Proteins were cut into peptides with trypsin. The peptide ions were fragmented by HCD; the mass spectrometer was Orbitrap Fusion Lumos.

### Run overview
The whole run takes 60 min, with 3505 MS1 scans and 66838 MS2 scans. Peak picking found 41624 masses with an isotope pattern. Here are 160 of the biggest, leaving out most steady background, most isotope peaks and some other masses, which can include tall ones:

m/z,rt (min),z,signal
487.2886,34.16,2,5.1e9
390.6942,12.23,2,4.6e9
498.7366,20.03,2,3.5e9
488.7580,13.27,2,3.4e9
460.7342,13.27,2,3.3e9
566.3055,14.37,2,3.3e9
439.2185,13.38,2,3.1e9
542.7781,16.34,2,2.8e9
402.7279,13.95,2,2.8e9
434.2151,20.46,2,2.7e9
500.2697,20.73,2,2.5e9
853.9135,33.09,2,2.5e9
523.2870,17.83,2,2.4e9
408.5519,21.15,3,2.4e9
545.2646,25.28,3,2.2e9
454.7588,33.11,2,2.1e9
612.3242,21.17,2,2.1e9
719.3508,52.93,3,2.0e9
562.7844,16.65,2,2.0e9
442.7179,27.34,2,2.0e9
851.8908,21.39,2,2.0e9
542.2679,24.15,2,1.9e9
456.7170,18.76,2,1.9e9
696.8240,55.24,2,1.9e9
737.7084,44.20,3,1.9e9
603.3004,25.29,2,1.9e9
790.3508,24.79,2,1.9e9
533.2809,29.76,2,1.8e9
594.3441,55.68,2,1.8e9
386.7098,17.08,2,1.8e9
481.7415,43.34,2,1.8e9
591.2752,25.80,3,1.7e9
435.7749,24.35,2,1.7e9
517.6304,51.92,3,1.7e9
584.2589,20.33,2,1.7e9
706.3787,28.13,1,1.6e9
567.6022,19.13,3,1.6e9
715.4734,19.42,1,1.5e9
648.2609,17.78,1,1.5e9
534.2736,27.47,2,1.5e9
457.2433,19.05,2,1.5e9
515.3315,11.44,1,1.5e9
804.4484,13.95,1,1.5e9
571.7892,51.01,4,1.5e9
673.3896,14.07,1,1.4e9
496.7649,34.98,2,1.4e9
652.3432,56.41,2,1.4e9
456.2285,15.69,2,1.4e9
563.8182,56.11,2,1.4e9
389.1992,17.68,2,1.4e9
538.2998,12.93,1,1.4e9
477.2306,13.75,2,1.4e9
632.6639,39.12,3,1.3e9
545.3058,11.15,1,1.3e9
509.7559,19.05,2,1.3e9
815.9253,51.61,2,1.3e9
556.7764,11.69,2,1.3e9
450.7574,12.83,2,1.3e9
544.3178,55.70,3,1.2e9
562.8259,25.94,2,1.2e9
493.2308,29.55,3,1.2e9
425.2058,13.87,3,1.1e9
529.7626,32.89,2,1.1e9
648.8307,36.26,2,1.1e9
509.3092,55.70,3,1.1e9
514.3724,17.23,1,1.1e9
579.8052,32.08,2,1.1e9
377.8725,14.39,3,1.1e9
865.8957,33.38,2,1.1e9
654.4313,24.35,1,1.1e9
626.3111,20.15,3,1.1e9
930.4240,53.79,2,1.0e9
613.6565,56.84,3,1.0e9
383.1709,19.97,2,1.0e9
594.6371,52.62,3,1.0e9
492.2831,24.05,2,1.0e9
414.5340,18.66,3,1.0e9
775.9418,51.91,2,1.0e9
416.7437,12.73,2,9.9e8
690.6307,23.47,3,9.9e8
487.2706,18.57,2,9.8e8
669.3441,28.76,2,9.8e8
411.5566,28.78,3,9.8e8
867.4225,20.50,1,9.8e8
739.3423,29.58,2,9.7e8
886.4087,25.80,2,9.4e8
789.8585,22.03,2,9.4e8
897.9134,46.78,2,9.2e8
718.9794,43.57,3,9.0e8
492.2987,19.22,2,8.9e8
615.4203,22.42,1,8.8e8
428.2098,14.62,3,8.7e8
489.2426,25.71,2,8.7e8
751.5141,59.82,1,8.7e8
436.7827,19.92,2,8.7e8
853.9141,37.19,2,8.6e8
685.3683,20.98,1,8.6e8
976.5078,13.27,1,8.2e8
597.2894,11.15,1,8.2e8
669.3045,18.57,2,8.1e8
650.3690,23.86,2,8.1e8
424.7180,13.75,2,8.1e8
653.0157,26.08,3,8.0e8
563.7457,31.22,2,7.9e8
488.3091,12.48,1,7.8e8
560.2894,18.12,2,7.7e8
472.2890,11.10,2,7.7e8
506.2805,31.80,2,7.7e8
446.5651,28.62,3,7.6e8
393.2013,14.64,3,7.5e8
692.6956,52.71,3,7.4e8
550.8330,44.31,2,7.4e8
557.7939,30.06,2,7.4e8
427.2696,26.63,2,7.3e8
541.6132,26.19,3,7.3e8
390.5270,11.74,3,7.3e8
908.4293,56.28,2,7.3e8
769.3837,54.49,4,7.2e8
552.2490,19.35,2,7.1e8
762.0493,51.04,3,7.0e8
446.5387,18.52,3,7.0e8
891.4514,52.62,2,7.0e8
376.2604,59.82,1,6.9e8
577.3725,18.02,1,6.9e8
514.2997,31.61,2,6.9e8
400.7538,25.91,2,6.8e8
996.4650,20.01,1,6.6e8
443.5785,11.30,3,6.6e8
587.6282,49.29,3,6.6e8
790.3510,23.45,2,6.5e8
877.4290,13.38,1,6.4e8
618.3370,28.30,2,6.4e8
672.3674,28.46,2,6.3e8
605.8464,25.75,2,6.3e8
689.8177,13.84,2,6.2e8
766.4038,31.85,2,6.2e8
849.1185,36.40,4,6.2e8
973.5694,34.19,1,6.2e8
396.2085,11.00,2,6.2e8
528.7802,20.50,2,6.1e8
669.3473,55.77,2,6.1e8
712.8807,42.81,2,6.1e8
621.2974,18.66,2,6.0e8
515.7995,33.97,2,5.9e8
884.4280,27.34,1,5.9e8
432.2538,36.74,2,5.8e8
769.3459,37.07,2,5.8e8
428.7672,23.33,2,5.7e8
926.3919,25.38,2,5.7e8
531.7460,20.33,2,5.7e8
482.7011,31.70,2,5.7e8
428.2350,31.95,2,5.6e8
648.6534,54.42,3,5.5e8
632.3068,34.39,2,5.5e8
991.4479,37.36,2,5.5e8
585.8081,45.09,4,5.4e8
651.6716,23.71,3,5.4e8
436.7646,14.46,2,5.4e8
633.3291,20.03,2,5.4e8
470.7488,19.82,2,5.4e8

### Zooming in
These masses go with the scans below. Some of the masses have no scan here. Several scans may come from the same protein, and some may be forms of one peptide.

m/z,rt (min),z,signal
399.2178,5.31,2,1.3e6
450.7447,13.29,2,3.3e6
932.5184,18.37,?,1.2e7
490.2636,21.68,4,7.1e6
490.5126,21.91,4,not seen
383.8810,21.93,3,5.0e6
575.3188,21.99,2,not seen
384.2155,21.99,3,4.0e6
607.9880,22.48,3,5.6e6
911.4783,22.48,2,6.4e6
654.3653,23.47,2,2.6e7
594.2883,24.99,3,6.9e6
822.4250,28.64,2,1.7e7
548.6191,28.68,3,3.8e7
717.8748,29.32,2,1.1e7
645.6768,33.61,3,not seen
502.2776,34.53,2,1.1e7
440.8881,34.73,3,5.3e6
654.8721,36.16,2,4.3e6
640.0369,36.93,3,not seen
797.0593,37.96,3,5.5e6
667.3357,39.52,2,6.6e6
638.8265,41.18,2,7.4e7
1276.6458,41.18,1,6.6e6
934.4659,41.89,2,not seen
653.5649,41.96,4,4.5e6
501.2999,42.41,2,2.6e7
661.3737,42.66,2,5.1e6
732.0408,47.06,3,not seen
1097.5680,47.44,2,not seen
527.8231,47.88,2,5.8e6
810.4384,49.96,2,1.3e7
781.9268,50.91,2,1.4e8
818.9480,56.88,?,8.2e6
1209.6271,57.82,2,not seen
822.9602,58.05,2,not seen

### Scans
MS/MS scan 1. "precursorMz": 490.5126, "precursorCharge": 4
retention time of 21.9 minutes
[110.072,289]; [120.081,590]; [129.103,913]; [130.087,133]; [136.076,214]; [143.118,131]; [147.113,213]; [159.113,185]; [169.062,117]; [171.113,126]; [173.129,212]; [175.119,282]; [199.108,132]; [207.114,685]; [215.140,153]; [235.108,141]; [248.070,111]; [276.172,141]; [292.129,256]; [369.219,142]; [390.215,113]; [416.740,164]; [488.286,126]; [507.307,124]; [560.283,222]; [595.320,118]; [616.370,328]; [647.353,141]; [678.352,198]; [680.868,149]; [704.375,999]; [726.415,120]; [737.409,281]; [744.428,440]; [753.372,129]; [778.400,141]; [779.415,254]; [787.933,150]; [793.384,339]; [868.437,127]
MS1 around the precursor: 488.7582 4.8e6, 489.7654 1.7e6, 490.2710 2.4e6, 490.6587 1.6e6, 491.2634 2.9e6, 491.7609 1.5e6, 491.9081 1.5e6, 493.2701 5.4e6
Plausible peptides: {"KLYHPSLPQN(deam)PGHEIAR as its M+1 isotope": "very low", "KLYHPSLPQ(deam)NPGHEIAR as its M+1 isotope": "very low"}
Annotated peaks (first sequence): imm. H at 110.072, imm. Y at 136.076, y1 at 175.119, y7^2+ at 390.215, y4 at 488.286, y10^2+ at 560.283, b16^3+ at 595.320, y7 at 779.415

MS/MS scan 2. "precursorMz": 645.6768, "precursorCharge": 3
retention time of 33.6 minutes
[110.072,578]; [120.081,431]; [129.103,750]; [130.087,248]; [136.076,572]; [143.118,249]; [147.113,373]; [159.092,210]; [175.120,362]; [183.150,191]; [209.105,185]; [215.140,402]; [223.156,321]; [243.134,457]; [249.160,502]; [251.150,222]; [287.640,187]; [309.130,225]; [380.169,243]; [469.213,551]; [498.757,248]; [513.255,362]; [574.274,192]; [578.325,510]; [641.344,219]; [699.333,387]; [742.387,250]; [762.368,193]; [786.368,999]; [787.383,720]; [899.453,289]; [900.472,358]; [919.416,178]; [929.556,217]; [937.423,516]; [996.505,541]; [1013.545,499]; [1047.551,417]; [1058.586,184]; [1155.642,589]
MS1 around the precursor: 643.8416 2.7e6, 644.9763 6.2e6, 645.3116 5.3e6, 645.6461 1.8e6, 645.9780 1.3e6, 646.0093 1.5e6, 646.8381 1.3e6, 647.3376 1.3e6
Plausible peptides: {"GNHAWTLPEESSRPLLK": "fairly high"}
Annotated peaks: imm. H at 110.072, y1-H2O at 129.103, y1-NH3 at 130.087, y1 at 147.113, imm. W at 159.092, b3 at 309.130, b4 at 380.169, y10^2+ at 578.325, b7-H2O at 762.368, y9 at 1058.586, y10 at 1155.642
Probable second peptide in the scan: HIAHDFTDPLSWSHNR, charge 3, m/z 644.98; its peaks: y1 at 175.120, b2 at 251.150, y4 at 513.255, b5 at 574.274, y5 at 699.333, y6 at 786.368, y7 at 899.453, b8 at 937.423, y8 at 996.505

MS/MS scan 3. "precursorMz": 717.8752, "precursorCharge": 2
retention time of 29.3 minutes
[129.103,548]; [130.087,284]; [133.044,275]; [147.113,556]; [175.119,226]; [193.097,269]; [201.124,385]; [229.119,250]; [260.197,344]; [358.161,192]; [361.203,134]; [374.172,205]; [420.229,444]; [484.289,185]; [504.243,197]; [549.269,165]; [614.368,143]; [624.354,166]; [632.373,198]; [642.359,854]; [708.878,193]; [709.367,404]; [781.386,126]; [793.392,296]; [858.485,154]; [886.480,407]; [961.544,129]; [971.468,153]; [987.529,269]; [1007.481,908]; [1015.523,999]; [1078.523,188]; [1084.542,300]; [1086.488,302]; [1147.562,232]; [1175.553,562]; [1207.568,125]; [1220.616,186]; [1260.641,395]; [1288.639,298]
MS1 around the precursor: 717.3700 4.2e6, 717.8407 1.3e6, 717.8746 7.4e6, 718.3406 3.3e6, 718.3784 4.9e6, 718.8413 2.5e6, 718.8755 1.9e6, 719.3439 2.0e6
Plausible peptides: {"RVVEGTPFEC(cam)LK": "high"}
Annotated peaks: y1-H2O at 129.103, y1-NH3 at 130.087, imm. C(cam) at 133.044, y1 at 147.113, internal VE-CO at 201.124, internal VE at 229.119, y2 at 260.197, b7-H2O^2+ at 361.203, internal PFE at 374.172, y3 at 420.229, b4 at 484.289, y4 at 549.269, b6-H2O at 624.354, b6 at 642.359, precursor-NH3^2+ at 709.367, y6 at 793.392, a8 at 858.485, b8 at 886.480, a9 at 987.529, b9 at 1015.523, a10 at 1147.562, b10 at 1175.553, y11-H2O at 1260.641, b11 at 1288.639

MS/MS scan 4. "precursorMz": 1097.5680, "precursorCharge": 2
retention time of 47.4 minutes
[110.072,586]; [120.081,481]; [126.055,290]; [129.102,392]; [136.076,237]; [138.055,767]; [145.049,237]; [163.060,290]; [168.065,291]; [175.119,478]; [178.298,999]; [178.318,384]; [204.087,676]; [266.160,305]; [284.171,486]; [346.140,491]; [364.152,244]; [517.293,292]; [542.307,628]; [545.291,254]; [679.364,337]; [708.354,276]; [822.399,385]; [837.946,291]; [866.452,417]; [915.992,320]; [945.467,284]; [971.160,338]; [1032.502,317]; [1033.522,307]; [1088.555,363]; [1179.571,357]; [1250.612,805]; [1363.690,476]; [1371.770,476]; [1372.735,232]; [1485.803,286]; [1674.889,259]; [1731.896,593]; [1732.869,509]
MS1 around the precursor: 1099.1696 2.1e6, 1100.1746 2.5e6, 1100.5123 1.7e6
Plausible peptides: {"DTFVGPTLIAFSHEHPGAAAR": "fairly high"}
Annotated peaks: imm. H at 110.072, imm. F at 120.081, y1 at 175.119, b3-H2O at 346.140, b3 at 364.152, y6 at 542.307, y7 at 679.364, y16^2+ at 837.946, y17^2+ at 866.452, y18^2+ at 915.992, y9 at 945.467, y10 at 1032.502, precursor-H2O^2+ at 1088.555, y11 at 1179.571, y12 at 1250.612, y13 at 1363.690, y16 at 1674.889, y17 at 1731.896

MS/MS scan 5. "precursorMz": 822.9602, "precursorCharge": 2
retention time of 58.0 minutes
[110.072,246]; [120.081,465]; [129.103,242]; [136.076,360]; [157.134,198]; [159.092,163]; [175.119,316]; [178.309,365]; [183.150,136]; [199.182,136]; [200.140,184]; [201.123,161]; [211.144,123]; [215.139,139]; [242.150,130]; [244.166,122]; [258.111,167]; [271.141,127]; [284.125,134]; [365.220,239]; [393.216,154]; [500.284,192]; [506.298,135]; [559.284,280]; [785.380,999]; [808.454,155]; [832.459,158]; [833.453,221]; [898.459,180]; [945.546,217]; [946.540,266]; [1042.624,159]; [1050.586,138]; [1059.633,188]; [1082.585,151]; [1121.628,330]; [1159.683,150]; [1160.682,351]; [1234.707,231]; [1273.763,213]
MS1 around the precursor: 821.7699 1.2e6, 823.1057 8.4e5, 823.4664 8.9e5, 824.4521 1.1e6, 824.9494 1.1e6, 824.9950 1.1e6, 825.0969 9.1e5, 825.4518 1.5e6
Plausible peptides: {"EPAILAEISGIISFGK": "fairly high"}
Annotated peaks: imm. F at 120.081, y1-H2O at 129.103, b4-H2O at 393.216, b5-H2O at 506.298, y8 at 808.454, y10 at 1050.586, y11 at 1121.628, y12 at 1234.707

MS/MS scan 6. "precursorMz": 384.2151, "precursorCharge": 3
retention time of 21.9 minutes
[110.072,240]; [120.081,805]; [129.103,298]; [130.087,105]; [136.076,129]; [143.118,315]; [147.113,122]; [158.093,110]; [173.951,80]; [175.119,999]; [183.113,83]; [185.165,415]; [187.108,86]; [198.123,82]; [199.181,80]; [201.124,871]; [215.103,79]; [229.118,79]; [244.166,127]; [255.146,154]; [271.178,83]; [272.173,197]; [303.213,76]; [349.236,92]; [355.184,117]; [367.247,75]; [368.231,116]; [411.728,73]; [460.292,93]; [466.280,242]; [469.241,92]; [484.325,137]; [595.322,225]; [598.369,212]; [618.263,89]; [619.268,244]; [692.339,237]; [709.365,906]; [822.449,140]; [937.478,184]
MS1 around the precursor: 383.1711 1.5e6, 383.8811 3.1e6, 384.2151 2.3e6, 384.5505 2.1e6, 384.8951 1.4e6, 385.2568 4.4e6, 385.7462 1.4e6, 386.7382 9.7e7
Plausible peptides: {"LVDINEYKR as its M+1 isotope": "high"}
Annotated peaks: imm. Y at 136.076, y1-NH3 at 158.093, y1 at 175.119, a2 at 185.165, internal VD-CO at 187.108, internal DI-CO at 201.124, internal VD at 215.103, internal DI at 229.118, y2 at 303.213, y5^2+ at 355.184, y6^2+ at 411.728, y3 at 466.280, y7^2+ at 469.241, y4 at 595.322, y5-NH3 at 692.339, y5 at 709.365, y6 at 822.449, y7 at 937.478

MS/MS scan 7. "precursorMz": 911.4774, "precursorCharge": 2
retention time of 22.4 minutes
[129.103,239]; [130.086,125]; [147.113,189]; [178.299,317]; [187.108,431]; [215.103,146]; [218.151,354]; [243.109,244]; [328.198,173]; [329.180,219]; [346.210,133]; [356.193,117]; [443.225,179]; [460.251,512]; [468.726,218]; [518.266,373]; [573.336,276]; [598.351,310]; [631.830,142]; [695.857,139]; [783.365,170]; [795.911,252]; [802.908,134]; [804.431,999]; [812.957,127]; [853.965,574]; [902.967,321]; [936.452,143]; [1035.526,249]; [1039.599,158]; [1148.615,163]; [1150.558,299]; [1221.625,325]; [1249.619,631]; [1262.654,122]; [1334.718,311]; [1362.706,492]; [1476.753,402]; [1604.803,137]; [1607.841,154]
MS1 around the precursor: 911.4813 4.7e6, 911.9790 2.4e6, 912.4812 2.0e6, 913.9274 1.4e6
Plausible peptides: {"DVPAEDRPAAGAVINQAK": "high"}
Annotated peaks: y1-H2O at 129.103, y1-NH3 at 130.086, y1 at 147.113, a2 at 187.108, b2 at 215.103, y2 at 218.151, internal NQ at 243.109, y3-H2O at 328.198, y3-NH3 at 329.180, y3 at 346.210, internal INQ at 356.193, y4-NH3 at 443.225, y4 at 460.251, y5 at 573.336, y12^2+ at 598.351, b7 at 783.365, y16-NH3^2+ at 795.911, b16^2+ at 802.908, y16^2+ at 804.431, y17^2+ at 853.965, precursor-NH3^2+ at 902.967, y11 at 1039.599, b12 at 1150.558, a13 at 1221.625, b13 at 1249.619, a14 at 1334.718, b14 at 1362.706, b15 at 1476.753, b16 at 1604.803, y16 at 1607.841

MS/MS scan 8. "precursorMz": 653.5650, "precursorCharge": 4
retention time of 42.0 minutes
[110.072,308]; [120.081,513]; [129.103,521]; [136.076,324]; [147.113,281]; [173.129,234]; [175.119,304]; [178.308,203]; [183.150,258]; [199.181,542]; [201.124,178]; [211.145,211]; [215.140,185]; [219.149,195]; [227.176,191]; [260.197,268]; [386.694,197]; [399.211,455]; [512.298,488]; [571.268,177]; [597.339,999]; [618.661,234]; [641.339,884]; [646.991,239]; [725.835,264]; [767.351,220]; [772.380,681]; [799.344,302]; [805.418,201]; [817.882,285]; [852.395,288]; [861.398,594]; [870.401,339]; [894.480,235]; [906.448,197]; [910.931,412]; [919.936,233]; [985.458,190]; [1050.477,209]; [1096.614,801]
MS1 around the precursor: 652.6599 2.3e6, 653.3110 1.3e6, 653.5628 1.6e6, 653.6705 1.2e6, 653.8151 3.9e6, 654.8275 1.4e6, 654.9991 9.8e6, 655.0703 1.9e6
Plausible peptides: {"RAEQELC(cam)NWHGLGTSVMEISHR as its M+1 isotope": "fairly high"}
Annotated peaks: imm. H at 110.072, internal IS-CO at 173.129, y1 at 175.119, internal IS at 201.124, y6^2+ at 386.694, y3 at 399.211, y4 at 512.298, y5 at 641.339, b13-H2O^2+ at 767.351, y6 at 772.380, b14-H2O^2+ at 817.882, b15-H2O^2+ at 861.398, b15^2+ at 870.401, b16-H2O^2+ at 910.931, b16^2+ at 919.936, b17^2+ at 985.458

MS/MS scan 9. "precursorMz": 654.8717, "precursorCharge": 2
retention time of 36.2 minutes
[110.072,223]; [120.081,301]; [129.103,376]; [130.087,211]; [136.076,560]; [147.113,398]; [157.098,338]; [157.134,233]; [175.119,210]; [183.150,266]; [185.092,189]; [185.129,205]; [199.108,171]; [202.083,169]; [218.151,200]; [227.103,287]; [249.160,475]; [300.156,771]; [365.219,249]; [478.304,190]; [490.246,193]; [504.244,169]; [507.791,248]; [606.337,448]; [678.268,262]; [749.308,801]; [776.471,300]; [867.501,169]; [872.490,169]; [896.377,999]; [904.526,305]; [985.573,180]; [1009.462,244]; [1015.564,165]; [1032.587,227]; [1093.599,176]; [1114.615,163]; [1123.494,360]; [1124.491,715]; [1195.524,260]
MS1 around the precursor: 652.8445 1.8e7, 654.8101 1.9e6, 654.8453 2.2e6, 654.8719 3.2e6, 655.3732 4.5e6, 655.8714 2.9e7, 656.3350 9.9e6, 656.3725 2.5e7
Plausible peptides: {"LYQQAQVIFAK": "high"}
Annotated peaks: imm. F at 120.081, y1-H2O at 129.103, y1-NH3 at 130.087, imm. Y at 136.076, y1 at 147.113, y2 at 218.151, a2 at 249.160, y3 at 365.219, y4 at 478.304, y7 at 776.471, y8 at 904.526, y9-NH3 at 1015.564, y9 at 1032.587

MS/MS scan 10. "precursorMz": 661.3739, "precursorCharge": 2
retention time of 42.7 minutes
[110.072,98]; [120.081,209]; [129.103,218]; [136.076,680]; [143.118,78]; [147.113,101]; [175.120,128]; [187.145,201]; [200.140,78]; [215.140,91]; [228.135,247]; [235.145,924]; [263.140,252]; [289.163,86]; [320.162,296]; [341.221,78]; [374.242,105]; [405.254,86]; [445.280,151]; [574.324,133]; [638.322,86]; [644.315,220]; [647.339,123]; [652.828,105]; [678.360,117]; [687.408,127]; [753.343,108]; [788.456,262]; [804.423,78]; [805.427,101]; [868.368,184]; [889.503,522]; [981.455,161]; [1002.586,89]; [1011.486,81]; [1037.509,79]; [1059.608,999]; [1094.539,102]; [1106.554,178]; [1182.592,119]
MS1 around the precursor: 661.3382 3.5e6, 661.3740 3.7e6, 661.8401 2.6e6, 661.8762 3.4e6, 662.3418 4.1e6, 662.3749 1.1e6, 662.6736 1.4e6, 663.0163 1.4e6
Plausible peptides: {"YVGLTTLEAGGIK": "high"}
Annotated peaks: y1-H2O at 129.103, imm. Y at 136.076, y1 at 147.113, internal LT-CO at 187.145, internal LT at 215.140, internal GGI at 228.135, a2 at 235.145, b2 at 263.140, b3 at 320.162, y4 at 374.242, y5 at 445.280, y6 at 574.324, y7 at 687.408, y8 at 788.456, y9 at 889.503, y10 at 1002.586, y11 at 1059.608

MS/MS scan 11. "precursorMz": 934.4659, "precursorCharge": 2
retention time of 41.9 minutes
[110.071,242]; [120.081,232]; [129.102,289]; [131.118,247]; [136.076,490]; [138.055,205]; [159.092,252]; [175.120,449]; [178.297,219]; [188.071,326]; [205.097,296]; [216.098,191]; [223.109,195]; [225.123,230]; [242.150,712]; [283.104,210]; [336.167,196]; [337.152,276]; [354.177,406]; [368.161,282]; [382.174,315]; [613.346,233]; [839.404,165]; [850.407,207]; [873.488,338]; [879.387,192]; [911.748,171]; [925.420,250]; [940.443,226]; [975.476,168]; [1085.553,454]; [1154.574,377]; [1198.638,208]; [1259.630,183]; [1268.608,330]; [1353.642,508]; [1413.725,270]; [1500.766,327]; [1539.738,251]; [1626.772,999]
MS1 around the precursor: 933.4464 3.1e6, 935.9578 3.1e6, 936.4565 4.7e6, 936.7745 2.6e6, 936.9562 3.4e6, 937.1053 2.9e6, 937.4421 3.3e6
Plausible peptides: {"IQSSVTTRPDISQSYW": "high"}
Annotated peaks: imm. Y at 136.076, imm. W at 159.092, y1 at 205.097, internal QS at 216.098, b2-NH3 at 225.123, b2 at 242.150, y2 at 368.161, b8 at 873.488, b10 at 1085.553, b11 at 1198.638, y11 at 1353.642, b13 at 1413.725, b14 at 1500.766, y13 at 1539.738, y14 at 1626.772

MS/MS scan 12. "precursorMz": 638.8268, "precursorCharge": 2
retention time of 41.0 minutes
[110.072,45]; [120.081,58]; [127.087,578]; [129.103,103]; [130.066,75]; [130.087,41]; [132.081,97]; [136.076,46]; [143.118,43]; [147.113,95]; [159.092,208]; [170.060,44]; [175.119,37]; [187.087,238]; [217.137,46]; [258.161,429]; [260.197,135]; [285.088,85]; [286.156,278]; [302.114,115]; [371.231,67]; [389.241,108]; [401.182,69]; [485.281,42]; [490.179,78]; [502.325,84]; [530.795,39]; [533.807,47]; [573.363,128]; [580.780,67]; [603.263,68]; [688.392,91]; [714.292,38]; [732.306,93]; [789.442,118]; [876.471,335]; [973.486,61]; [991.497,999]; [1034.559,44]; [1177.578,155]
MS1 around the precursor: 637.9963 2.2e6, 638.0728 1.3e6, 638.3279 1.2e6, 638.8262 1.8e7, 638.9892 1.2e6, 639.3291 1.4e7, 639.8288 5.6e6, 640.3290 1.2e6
Plausible peptides: {"VWDSTDALELK": "high"}
Annotated peaks: y1-H2O at 129.103, y1-NH3 at 130.087, y1 at 147.113, imm. W at 159.092, a2 at 258.161, y2 at 260.197, b2 at 286.156, internal WD at 302.114, y3-H2O at 371.231, y3 at 389.241, b3 at 401.182, y4 at 502.325, y5 at 573.363, y10-NH3^2+ at 580.780, y6 at 688.392, y7 at 789.442, y8 at 876.471, y9-H2O at 973.486, y9 at 991.497, y10 at 1177.578

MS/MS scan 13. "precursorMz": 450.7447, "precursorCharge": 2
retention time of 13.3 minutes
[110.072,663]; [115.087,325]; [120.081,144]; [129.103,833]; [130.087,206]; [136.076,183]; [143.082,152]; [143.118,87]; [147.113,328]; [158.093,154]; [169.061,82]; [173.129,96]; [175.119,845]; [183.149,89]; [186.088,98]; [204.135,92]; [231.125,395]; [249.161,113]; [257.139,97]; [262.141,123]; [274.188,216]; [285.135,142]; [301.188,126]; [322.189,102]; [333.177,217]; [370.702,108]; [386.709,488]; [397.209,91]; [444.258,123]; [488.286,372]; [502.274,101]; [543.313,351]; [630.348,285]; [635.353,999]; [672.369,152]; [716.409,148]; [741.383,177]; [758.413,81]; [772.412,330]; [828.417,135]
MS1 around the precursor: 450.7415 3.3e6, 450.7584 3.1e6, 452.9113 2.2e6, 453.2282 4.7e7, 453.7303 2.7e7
Plausible peptides: {"AAQSPLADK": "high"}
Annotated peaks: a2 at 115.087, y1-H2O at 129.103, y1-NH3 at 130.087, b2 at 143.082, y1 at 147.113, y2 at 262.141, y3 at 333.177, y7-H2O^2+ at 370.702, internal PLAD at 397.209, y5 at 543.313, y6 at 630.348, y7-NH3 at 741.383, y7 at 758.413

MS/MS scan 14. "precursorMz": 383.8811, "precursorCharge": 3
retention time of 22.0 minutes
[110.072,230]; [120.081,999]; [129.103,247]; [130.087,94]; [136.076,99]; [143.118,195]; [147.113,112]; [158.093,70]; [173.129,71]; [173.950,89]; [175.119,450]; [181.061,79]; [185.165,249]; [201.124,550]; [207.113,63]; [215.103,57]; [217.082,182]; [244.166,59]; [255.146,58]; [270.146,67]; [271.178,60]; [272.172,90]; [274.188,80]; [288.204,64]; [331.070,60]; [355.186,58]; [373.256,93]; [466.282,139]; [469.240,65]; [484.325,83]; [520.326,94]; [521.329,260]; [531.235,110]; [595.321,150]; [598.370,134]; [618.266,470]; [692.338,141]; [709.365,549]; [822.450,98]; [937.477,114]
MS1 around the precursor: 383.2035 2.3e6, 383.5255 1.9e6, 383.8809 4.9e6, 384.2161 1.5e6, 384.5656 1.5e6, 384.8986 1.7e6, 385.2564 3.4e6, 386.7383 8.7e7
Plausible peptides: {"LVDINEYKR": "high"}
Annotated peaks: imm. Y at 136.076, y1-NH3 at 158.093, y1 at 175.119, a2 at 185.165, y5^2+ at 355.186, y3 at 466.282, y7^2+ at 469.240, y4 at 595.321, y5-NH3 at 692.338, y5 at 709.365, y6 at 822.450, y7 at 937.477

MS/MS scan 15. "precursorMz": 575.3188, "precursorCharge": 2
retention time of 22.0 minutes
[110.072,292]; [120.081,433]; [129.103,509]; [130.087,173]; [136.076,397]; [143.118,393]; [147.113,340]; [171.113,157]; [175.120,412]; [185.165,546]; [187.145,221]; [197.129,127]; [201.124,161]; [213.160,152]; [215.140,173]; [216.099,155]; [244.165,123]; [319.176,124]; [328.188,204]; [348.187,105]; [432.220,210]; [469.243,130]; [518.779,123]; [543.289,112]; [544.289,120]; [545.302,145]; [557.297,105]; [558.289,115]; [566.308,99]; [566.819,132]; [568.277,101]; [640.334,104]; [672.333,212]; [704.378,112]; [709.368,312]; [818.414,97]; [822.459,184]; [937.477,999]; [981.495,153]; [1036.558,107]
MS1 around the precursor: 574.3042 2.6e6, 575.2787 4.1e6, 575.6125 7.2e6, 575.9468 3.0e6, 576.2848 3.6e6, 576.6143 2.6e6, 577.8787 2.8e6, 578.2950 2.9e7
The same neutral mass as scan 14, at another charge and at about the same time. The peaks in common include that scan's y1, y5, y6, y7 and y7^2+.
Plausible peptides: {"LVDINEYKR": "high"}
Annotated peaks: imm. Y at 136.076, y1 at 175.120, a2 at 185.165, b2 at 213.160, b3 at 328.188, y7^2+ at 469.243, y8^2+ at 518.779, precursor-H2O^2+ at 566.308, y5 at 709.368, y6 at 822.459, y7 at 937.477, y8 at 1036.558

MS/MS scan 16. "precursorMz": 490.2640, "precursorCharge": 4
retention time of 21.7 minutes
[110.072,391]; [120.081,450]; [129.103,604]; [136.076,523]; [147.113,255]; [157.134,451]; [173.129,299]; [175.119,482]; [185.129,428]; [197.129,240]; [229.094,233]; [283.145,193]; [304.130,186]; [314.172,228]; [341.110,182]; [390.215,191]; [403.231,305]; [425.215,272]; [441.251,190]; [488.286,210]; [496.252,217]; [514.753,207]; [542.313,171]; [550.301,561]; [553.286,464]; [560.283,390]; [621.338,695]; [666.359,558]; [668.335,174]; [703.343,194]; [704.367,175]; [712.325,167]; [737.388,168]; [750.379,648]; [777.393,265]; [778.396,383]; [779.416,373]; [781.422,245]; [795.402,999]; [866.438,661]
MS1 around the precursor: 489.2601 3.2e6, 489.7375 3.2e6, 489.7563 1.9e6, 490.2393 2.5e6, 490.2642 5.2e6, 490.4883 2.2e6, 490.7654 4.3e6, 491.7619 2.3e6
Plausible peptides: {"KLYHPSLPQN(deam)PGHEIAR": "medium", "KLYHPSLPQ(deam)NPGHEIAR": "very low"}
These differ only in where the modification sits.
Annotated peaks (first sequence): imm. H at 110.072, imm. Y at 136.076, y1 at 175.119, internal EIA at 314.172, y7^2+ at 390.215, y4 at 488.286, b4 at 542.313, y10^2+ at 560.283, y14^2+ at 777.393, y7 at 779.416

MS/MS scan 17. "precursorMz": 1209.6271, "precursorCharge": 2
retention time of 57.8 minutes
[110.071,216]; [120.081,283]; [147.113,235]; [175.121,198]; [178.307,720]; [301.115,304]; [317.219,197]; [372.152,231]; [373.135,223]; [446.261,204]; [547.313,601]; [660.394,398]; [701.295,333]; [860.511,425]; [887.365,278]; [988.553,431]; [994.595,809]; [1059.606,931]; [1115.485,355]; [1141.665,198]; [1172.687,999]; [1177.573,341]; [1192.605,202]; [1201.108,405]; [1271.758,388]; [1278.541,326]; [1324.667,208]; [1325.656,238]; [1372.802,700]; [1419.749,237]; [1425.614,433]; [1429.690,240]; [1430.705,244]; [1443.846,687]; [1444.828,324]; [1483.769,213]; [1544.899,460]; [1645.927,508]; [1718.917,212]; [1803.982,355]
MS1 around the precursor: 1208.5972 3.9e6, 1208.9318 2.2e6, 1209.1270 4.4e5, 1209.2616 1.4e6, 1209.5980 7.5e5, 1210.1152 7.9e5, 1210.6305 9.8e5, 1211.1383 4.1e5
Plausible peptides: {"ANDAAGDGTTTATVLAQSIITEGLK": "high"}
Annotated peaks: y1 at 147.113, b3 at 301.115, y3 at 317.219, b4 at 372.152, y4 at 446.261, y5 at 547.313, y6 at 660.394, y8 at 860.511, y10 at 1059.606, y11 at 1172.687, precursor-NH3^2+ at 1201.108, y12 at 1271.758, y13 at 1372.802, y14 at 1443.846, y15 at 1544.899, y16 at 1645.927

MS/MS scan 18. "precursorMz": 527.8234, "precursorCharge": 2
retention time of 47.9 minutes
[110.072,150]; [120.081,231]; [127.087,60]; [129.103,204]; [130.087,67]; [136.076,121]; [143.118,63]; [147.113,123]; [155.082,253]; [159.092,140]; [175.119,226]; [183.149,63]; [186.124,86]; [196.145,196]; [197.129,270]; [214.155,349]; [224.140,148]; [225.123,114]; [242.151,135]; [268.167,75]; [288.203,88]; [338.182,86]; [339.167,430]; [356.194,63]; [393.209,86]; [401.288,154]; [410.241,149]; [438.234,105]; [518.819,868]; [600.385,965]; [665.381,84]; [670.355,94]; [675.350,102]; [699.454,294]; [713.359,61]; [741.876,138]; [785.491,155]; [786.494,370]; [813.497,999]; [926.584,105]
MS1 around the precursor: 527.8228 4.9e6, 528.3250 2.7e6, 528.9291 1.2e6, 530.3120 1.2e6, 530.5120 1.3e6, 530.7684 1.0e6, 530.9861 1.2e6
Plausible peptides: {"QLNVAQLLR": "high"}
Annotated peaks: y1 at 175.119, a2 at 214.155, b2-H2O at 224.140, b2-NH3 at 225.123, b2 at 242.151, y2 at 288.203, b3-H2O at 338.182, b3-NH3 at 339.167, b3 at 356.194, y3 at 401.288, b4-NH3 at 438.234, precursor-H2O^2+ at 518.819, y5 at 600.385, y6 at 699.454, y7 at 813.497, y8 at 926.584

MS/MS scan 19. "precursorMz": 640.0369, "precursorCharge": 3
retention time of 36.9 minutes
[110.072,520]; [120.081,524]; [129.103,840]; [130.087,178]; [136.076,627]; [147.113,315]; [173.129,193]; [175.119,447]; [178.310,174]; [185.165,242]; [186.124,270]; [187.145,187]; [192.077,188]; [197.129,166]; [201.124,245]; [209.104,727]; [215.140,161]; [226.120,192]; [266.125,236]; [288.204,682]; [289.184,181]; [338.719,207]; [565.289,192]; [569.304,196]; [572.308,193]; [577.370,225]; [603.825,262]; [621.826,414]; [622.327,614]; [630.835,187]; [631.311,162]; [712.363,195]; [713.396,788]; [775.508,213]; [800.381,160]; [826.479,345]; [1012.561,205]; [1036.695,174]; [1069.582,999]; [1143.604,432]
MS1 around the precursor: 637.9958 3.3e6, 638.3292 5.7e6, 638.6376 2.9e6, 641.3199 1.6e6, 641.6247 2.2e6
Plausible peptides: {"RLIGHVVPSEQVSDILR": "medium"}
Annotated peaks: imm. H at 110.072, y1 at 175.119, y2 at 288.204, b5^2+ at 289.184, b6^2+ at 338.719, y10^2+ at 572.308, b5 at 577.370, b7 at 775.508, y10 at 1143.604

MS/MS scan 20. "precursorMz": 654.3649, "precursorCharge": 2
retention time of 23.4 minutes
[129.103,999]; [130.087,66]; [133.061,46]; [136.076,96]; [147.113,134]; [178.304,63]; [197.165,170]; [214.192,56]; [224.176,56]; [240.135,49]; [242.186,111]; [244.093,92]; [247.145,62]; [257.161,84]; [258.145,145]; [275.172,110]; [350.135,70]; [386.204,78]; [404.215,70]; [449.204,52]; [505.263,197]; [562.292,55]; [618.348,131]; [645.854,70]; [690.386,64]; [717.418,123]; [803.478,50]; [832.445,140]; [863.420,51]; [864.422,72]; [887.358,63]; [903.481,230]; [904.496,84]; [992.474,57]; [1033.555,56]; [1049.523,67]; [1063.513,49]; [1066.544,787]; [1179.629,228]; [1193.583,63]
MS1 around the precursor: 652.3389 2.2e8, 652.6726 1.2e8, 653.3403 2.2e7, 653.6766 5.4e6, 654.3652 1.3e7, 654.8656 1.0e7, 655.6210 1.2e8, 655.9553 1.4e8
Plausible peptides: {"KIYADVLTEQK": "high"}
Annotated peaks: y1-H2O at 129.103, y1-NH3 at 130.087, imm. Y at 136.076, y1 at 147.113, a2 at 214.192, b2-H2O at 224.176, b2 at 242.186, y2-H2O at 257.161, y2-NH3 at 258.145, y2 at 275.172, internal YAD at 350.135, y3-H2O at 386.204, y3 at 404.215, internal YADV at 449.204, y4 at 505.263, y5 at 618.348, precursor-NH3^2+ at 645.854, b6 at 690.386, y6 at 717.418, y7 at 832.445, y8 at 903.481, b9 at 1033.555, y9-NH3 at 1049.523, y9 at 1066.544, y10 at 1179.629

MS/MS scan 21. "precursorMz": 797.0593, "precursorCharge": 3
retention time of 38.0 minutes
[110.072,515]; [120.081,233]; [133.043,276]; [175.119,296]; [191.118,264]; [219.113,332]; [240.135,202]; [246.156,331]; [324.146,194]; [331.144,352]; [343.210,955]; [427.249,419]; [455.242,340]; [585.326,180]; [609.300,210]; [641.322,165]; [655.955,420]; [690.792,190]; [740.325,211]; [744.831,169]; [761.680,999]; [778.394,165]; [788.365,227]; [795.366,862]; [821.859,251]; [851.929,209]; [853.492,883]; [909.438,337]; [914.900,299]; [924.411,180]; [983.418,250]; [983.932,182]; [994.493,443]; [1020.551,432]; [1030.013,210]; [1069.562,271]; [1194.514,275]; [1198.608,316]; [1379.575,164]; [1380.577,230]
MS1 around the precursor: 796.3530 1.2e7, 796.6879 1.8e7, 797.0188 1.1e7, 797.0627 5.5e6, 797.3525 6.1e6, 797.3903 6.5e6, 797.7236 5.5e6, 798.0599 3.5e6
Plausible peptides: {"LGC(cam)AGLDFNSGVESQ(deam)PGIKDPAR": "high"}
Annotated peaks: imm. F at 120.081, imm. C(cam) at 133.043, y1 at 175.119, y2 at 246.156, b3 at 331.144, y3 at 343.210, y8^2+ at 427.249, y15^2+ at 778.394, y16^2+ at 851.929, y8 at 853.492, y17^2+ at 909.438, y19^2+ at 994.493, y20^2+ at 1030.013, y10 at 1069.562, y11 at 1198.608

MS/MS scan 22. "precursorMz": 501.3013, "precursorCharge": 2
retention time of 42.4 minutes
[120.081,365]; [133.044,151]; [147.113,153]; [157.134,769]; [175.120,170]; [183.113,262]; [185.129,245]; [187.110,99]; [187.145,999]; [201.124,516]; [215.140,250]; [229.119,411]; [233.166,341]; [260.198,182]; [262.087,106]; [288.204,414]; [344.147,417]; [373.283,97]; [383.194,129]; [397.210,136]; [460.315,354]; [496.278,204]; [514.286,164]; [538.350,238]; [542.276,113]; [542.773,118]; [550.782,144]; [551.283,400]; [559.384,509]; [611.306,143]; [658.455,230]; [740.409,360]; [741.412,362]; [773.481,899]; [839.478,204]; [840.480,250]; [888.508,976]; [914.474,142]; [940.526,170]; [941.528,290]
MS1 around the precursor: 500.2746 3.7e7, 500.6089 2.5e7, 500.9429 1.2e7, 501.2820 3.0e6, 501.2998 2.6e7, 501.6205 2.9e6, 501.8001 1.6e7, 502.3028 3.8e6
Plausible peptides: {"LDDVVSLIK": "fairly high"}
Annotated peaks: y1 at 147.113, internal VS at 187.110, a2 at 201.124, b2 at 229.119, y2 at 260.198, b3 at 344.147, y3 at 373.283, y4 at 460.315, y5 at 559.384, b6-H2O at 611.306, y6 at 658.455, y7 at 773.481, y8 at 888.508
Probable second peptide in the scan: ALTIC(cam)TVSDHILR, charge 3, m/z 500.27; its peaks: y1 at 175.120, b2 at 185.129, y2 at 288.204, y4 at 538.350, y6 at 740.409, y7 at 839.478, y8 at 940.526

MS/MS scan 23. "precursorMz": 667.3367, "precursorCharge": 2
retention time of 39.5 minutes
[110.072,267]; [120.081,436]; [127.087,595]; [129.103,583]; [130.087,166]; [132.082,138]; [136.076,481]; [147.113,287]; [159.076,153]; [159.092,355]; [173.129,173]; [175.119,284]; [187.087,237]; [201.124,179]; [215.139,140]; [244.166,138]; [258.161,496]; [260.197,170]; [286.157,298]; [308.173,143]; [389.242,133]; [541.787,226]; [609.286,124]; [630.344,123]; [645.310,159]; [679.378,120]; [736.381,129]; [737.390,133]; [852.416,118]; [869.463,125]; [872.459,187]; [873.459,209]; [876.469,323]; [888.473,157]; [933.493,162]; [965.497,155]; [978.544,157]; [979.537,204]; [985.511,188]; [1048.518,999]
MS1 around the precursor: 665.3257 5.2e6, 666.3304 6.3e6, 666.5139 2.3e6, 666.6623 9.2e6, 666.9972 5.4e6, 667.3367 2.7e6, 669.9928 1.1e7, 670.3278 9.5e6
Plausible peptides: {"VWD(cam)STDALELK": "very low", "VWDSTD(cam)ALELK": "very low"}
These differ only in where the modification sits.
Annotated peaks (first sequence): y1-H2O at 129.103, y1-NH3 at 130.087, y1 at 147.113, imm. W at 159.092, a2 at 258.161, y2 at 260.197, b2 at 286.157, y3 at 389.242, y10-NH3^2+ at 609.286, y8 at 876.469, y9 at 1048.518

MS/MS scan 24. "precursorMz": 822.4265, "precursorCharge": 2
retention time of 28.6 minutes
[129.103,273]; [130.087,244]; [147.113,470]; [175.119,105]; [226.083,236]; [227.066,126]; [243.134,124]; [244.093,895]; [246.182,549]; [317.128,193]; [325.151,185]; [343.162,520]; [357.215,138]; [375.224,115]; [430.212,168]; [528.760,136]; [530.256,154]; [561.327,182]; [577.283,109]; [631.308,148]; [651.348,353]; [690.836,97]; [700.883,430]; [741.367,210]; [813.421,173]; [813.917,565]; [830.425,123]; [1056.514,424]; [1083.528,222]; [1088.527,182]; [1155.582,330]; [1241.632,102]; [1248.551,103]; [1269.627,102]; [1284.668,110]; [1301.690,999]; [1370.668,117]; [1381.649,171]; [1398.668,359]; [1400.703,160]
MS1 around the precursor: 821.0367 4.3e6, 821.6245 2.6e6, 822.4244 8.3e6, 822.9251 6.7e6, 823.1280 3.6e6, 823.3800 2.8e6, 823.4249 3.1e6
Plausible peptides: {"QDVPAFRPGDSVEVK": "high"}
Annotated peaks: y1-H2O at 129.103, y1-NH3 at 130.087, y1 at 147.113, b2-H2O at 226.083, b2-NH3 at 227.066, b2 at 244.093, y2 at 246.182, b3-H2O at 325.151, b3 at 343.162, y3-H2O at 357.215, y3 at 375.224, y5 at 561.327, y12^2+ at 651.348, b13-H2O^2+ at 690.836, y13^2+ at 700.883, precursor-H2O^2+ at 813.421, precursor-NH3^2+ at 813.917, y8 at 830.425, b10 at 1083.528, a12 at 1241.632, b12 at 1269.627, y12-NH3 at 1284.668, y12 at 1301.690, a13 at 1370.668, b13-NH3 at 1381.649, b13 at 1398.668

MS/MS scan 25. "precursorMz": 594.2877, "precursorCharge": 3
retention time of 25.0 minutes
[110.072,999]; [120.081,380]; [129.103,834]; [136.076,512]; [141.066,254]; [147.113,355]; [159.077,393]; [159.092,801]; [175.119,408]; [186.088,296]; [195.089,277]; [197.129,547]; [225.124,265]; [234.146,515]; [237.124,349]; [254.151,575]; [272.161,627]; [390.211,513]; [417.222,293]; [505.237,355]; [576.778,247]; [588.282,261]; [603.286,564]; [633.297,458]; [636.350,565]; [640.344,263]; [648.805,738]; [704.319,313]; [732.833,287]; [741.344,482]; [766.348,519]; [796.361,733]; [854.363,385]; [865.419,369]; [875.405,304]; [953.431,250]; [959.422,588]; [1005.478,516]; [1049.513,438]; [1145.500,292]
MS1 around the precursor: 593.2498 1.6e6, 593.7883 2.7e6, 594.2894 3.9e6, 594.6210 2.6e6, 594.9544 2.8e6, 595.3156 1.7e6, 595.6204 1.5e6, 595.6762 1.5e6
Plausible peptides: {"KQELHWYYQDGASR": "high"}
Annotated peaks: imm. H at 110.072, imm. Y at 136.076, imm. W at 159.092, y1 at 175.119, y4 at 390.211, y5 at 505.237, precursor-H2O^3+ at 588.282, y6 at 633.297, b5 at 636.350, y7 at 796.361, y8 at 959.422, y9 at 1145.500

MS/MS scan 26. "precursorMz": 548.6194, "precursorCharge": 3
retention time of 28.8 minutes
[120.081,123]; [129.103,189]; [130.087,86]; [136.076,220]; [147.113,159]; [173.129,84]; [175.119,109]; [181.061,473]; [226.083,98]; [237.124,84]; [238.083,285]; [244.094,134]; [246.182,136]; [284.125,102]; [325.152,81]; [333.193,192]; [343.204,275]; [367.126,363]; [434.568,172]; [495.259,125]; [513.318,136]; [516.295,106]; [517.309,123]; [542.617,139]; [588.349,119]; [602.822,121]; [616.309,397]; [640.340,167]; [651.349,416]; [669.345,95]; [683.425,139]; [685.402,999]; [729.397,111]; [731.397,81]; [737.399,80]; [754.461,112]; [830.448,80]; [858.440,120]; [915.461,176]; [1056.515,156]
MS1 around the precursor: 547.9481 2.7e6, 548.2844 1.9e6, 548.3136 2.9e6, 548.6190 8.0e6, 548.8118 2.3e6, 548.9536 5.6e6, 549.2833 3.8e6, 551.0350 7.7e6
The same neutral mass as scan 24, in a different charge state and at about the same time. Shared peaks include scan 24's b2, y1, y2 and y12^2+.
Plausible peptides: {"QDVPAFRPGDSVEVK": "fairly high"}
Annotated peaks: imm. F at 120.081, y1-H2O at 129.103, y1-NH3 at 130.087, y1 at 147.113, b2-H2O at 226.083, b2 at 244.094, y2 at 246.182, b3-H2O at 325.152, y12^3+ at 434.568, precursor-H2O^3+ at 542.617, y11^2+ at 602.822, y12^2+ at 651.349

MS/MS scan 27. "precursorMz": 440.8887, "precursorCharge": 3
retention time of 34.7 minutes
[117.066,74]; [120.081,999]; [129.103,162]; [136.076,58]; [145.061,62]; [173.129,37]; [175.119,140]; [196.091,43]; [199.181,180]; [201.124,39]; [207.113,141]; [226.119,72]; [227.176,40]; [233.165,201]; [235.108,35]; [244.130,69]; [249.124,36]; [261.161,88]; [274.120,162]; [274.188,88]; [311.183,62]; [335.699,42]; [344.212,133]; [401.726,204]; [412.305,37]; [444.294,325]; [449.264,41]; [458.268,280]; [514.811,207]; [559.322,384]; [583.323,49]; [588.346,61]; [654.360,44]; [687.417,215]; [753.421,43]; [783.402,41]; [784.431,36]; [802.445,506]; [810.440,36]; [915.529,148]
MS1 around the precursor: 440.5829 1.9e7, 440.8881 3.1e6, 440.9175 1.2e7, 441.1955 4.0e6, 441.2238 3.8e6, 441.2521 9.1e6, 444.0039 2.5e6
Plausible peptides: {"FEAYGWH(cam)VVR": "very low", "(cam)-FEAYGWHVVR": "very low"}
These differ only in where the modification sits.
Annotated peaks (first sequence): imm. F at 120.081, imm. Y at 136.076, y1 at 175.119, a2 at 249.124, y2 at 274.188, y5 at 753.421, y6 at 810.440

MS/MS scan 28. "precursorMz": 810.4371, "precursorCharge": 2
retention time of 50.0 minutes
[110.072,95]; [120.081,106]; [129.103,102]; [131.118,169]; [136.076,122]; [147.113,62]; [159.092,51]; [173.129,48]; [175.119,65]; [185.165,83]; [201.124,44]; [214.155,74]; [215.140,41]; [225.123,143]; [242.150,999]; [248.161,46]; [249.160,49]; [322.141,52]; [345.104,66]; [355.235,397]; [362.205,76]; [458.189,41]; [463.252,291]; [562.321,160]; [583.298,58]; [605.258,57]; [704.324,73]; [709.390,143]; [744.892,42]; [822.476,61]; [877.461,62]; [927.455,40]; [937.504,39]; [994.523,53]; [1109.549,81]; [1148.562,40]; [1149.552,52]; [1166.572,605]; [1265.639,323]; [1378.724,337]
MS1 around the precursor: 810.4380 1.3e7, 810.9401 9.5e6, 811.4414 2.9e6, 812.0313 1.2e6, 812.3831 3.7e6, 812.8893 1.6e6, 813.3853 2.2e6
Plausible peptides: {"IQLVGDD(cam)LFVTNTK": "medium", "IQLVGD(cam)DLFVTNTK": "very low"}
These differ only in where the modification sits.
Annotated peaks (first sequence): imm. F at 120.081, y1-H2O at 129.103, y1 at 147.113, internal VT-CO at 173.129, internal VT at 201.124, a2 at 214.155, b2-NH3 at 225.123, b2 at 242.150, y2 at 248.161, internal GDD(cam) at 345.104, b3 at 355.235, y3 at 362.205, internal GDD(cam)L at 458.189, y4 at 463.252, y5 at 562.321, y6 at 709.390, y13-H2O^2+ at 744.892, y7 at 822.476, y8 at 994.523, y9 at 1109.549, y10-H2O at 1148.562, y10-NH3 at 1149.552, y10 at 1166.572, y11 at 1265.639, y12 at 1378.724

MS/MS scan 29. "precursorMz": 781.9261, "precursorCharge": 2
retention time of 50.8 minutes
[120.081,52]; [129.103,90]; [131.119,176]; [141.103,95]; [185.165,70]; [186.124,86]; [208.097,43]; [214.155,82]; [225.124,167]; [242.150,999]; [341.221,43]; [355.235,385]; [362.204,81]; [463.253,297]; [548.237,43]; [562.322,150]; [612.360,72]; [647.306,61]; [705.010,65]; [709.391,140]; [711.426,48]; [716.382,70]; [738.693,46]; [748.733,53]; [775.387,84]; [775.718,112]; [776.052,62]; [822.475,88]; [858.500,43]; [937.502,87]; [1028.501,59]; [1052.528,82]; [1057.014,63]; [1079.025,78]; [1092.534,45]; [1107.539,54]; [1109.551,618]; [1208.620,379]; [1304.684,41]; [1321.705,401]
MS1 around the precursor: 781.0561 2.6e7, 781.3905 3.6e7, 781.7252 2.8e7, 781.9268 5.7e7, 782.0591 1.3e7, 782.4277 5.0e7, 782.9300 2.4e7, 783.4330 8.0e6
Plausible peptides: {"IQLVGDDLFVTNTK": "high"}
Annotated peaks: imm. F at 120.081, y1-H2O at 129.103, a2 at 214.155, b2-NH3 at 225.124, b2 at 242.150, internal QLV at 341.221, b3 at 355.235, y3 at 362.204, y4 at 463.253, y5 at 562.322, y6 at 709.391, y13-H2O^2+ at 716.382, y7 at 822.475, y8 at 937.502, y9 at 1052.528, y10-NH3 at 1092.534, y10 at 1109.551, y11 at 1208.620, y12-NH3 at 1304.684, y12 at 1321.705

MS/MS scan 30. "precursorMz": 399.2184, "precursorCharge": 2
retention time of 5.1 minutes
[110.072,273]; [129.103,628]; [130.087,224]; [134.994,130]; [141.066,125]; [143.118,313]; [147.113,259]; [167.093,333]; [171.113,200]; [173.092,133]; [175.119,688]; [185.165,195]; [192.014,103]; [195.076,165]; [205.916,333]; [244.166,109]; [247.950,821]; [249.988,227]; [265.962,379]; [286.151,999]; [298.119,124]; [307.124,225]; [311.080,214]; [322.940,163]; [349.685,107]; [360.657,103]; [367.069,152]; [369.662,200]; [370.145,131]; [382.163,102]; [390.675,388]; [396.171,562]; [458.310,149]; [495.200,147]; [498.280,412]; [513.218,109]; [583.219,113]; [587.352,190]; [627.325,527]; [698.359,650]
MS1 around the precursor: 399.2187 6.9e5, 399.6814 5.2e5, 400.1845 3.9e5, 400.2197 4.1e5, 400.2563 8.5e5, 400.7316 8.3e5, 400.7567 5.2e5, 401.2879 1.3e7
Plausible peptides: {"VAESHVR": "fairly high"}
Annotated peaks: imm. H at 110.072, a2 at 143.118, b2 at 171.113, y1 at 175.119, y6^2+ at 349.685, y4 at 498.280, y5 at 627.325, y6 at 698.359

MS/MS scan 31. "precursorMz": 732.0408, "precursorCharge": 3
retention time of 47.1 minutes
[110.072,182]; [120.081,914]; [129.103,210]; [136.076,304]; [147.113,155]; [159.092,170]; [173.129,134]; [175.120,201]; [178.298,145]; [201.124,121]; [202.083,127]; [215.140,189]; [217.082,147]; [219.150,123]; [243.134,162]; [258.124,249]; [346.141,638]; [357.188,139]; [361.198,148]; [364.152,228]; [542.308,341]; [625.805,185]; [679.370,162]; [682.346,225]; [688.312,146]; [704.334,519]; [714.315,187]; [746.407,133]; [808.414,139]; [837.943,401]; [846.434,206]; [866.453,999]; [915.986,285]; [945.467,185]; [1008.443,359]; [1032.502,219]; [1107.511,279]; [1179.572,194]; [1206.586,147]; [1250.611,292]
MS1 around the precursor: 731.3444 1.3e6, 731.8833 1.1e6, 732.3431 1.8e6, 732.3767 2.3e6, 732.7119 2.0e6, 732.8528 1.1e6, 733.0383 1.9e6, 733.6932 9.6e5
The same neutral mass as scan 4, in a different charge state and at about the same time. The peaks in common include scan 4's y7, y9, y10, y11, y12, y16^2+, y17^2+ and y18^2+.
Plausible peptides: {"DTFVGPTLIAFSHEHPGAAAR": "high"}
Annotated peaks: imm. H at 110.072, imm. F at 120.081, y1 at 175.120, internal TL at 215.140, b2 at 217.082, b3-H2O at 346.141, b3 at 364.152, y6 at 542.308, y12^2+ at 625.805, y7 at 679.370, y13^2+ at 682.346, y8 at 808.414, y16^2+ at 837.943, y17^2+ at 866.453, y18^2+ at 915.986, y9 at 945.467, y10 at 1032.502, y11 at 1179.572, y12 at 1250.611

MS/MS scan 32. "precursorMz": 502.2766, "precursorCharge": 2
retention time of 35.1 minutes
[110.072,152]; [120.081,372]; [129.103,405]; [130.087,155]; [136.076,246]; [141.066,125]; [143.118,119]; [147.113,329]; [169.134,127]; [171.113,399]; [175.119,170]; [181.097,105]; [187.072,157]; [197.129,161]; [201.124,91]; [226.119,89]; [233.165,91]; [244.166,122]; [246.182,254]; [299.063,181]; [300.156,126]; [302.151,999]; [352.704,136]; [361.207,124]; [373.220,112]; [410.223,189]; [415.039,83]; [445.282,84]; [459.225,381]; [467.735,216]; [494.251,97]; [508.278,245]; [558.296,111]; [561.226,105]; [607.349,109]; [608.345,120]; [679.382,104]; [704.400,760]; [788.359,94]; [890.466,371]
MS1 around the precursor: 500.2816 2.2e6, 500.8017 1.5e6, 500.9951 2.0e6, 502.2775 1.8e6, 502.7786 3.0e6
Plausible peptides: {"LGEPVFDVK": "high"}
Annotated peaks: imm. F at 120.081, y1-H2O at 129.103, y1-NH3 at 130.087, a2 at 143.118, y1 at 147.113, internal PV-CO at 169.134, b2 at 171.113, internal GE at 187.072, internal PV at 197.129, y2 at 246.182, b3 at 300.156, y6^2+ at 352.704, y3 at 361.207, internal PVFD at 459.225, y4 at 508.278, internal PVFDV at 558.296, y5 at 607.349, y6 at 704.400, y8 at 890.466

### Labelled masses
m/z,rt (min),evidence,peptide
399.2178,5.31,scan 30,VAESHVR
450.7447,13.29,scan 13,AAQSPLADK
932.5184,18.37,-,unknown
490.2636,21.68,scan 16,KLYHPSLPQN(deam)PGHEIAR (site uncertain)
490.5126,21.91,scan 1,KLYHPSLPQN(deam)PGHEIAR as its M+1 isotope (only a guess)
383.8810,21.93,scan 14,LVDINEYKR
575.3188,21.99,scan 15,LVDINEYKR
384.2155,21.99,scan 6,LVDINEYKR as its M+1 isotope
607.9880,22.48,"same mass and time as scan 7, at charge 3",DVPAEDRPAAGAVINQAK
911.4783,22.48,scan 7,DVPAEDRPAAGAVINQAK
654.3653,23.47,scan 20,KIYADVLTEQK
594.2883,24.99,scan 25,KQELHWYYQDGASR
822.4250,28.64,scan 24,QDVPAFRPGDSVEVK
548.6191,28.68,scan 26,QDVPAFRPGDSVEVK
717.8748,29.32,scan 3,RVVEGTPFEC(cam)LK
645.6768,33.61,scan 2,GNHAWTLPEESSRPLLK
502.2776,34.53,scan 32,LGEPVFDVK
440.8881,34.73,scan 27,FEAYGWH(cam)VVR (only a guess)
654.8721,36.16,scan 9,LYQQAQVIFAK
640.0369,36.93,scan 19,RLIGHVVPSEQVSDILR (uncertain)
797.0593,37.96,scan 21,LGC(cam)AGLDFNSGVESQ(deam)PGIKDPAR
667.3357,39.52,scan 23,VWD(cam)STDALELK (only a guess)
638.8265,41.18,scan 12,VWDSTDALELK
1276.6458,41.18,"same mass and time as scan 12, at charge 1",VWDSTDALELK
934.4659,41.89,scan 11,IQSSVTTRPDISQSYW
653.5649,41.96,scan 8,RAEQELC(cam)NWHGLGTSVMEISHR as its M+1 isotope
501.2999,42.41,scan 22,LDDVVSLIK
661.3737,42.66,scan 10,YVGLTTLEAGGIK
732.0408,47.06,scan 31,DTFVGPTLIAFSHEHPGAAAR
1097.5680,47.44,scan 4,DTFVGPTLIAFSHEHPGAAAR
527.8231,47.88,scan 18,QLNVAQLLR
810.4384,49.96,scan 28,IQLVGDD(cam)LFVTNTK (uncertain)
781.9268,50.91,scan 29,IQLVGDDLFVTNTK
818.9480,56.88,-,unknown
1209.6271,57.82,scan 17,ANDAAGDGTTTATVLAQSIITEGLK
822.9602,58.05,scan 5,EPAILAEISGIISFGK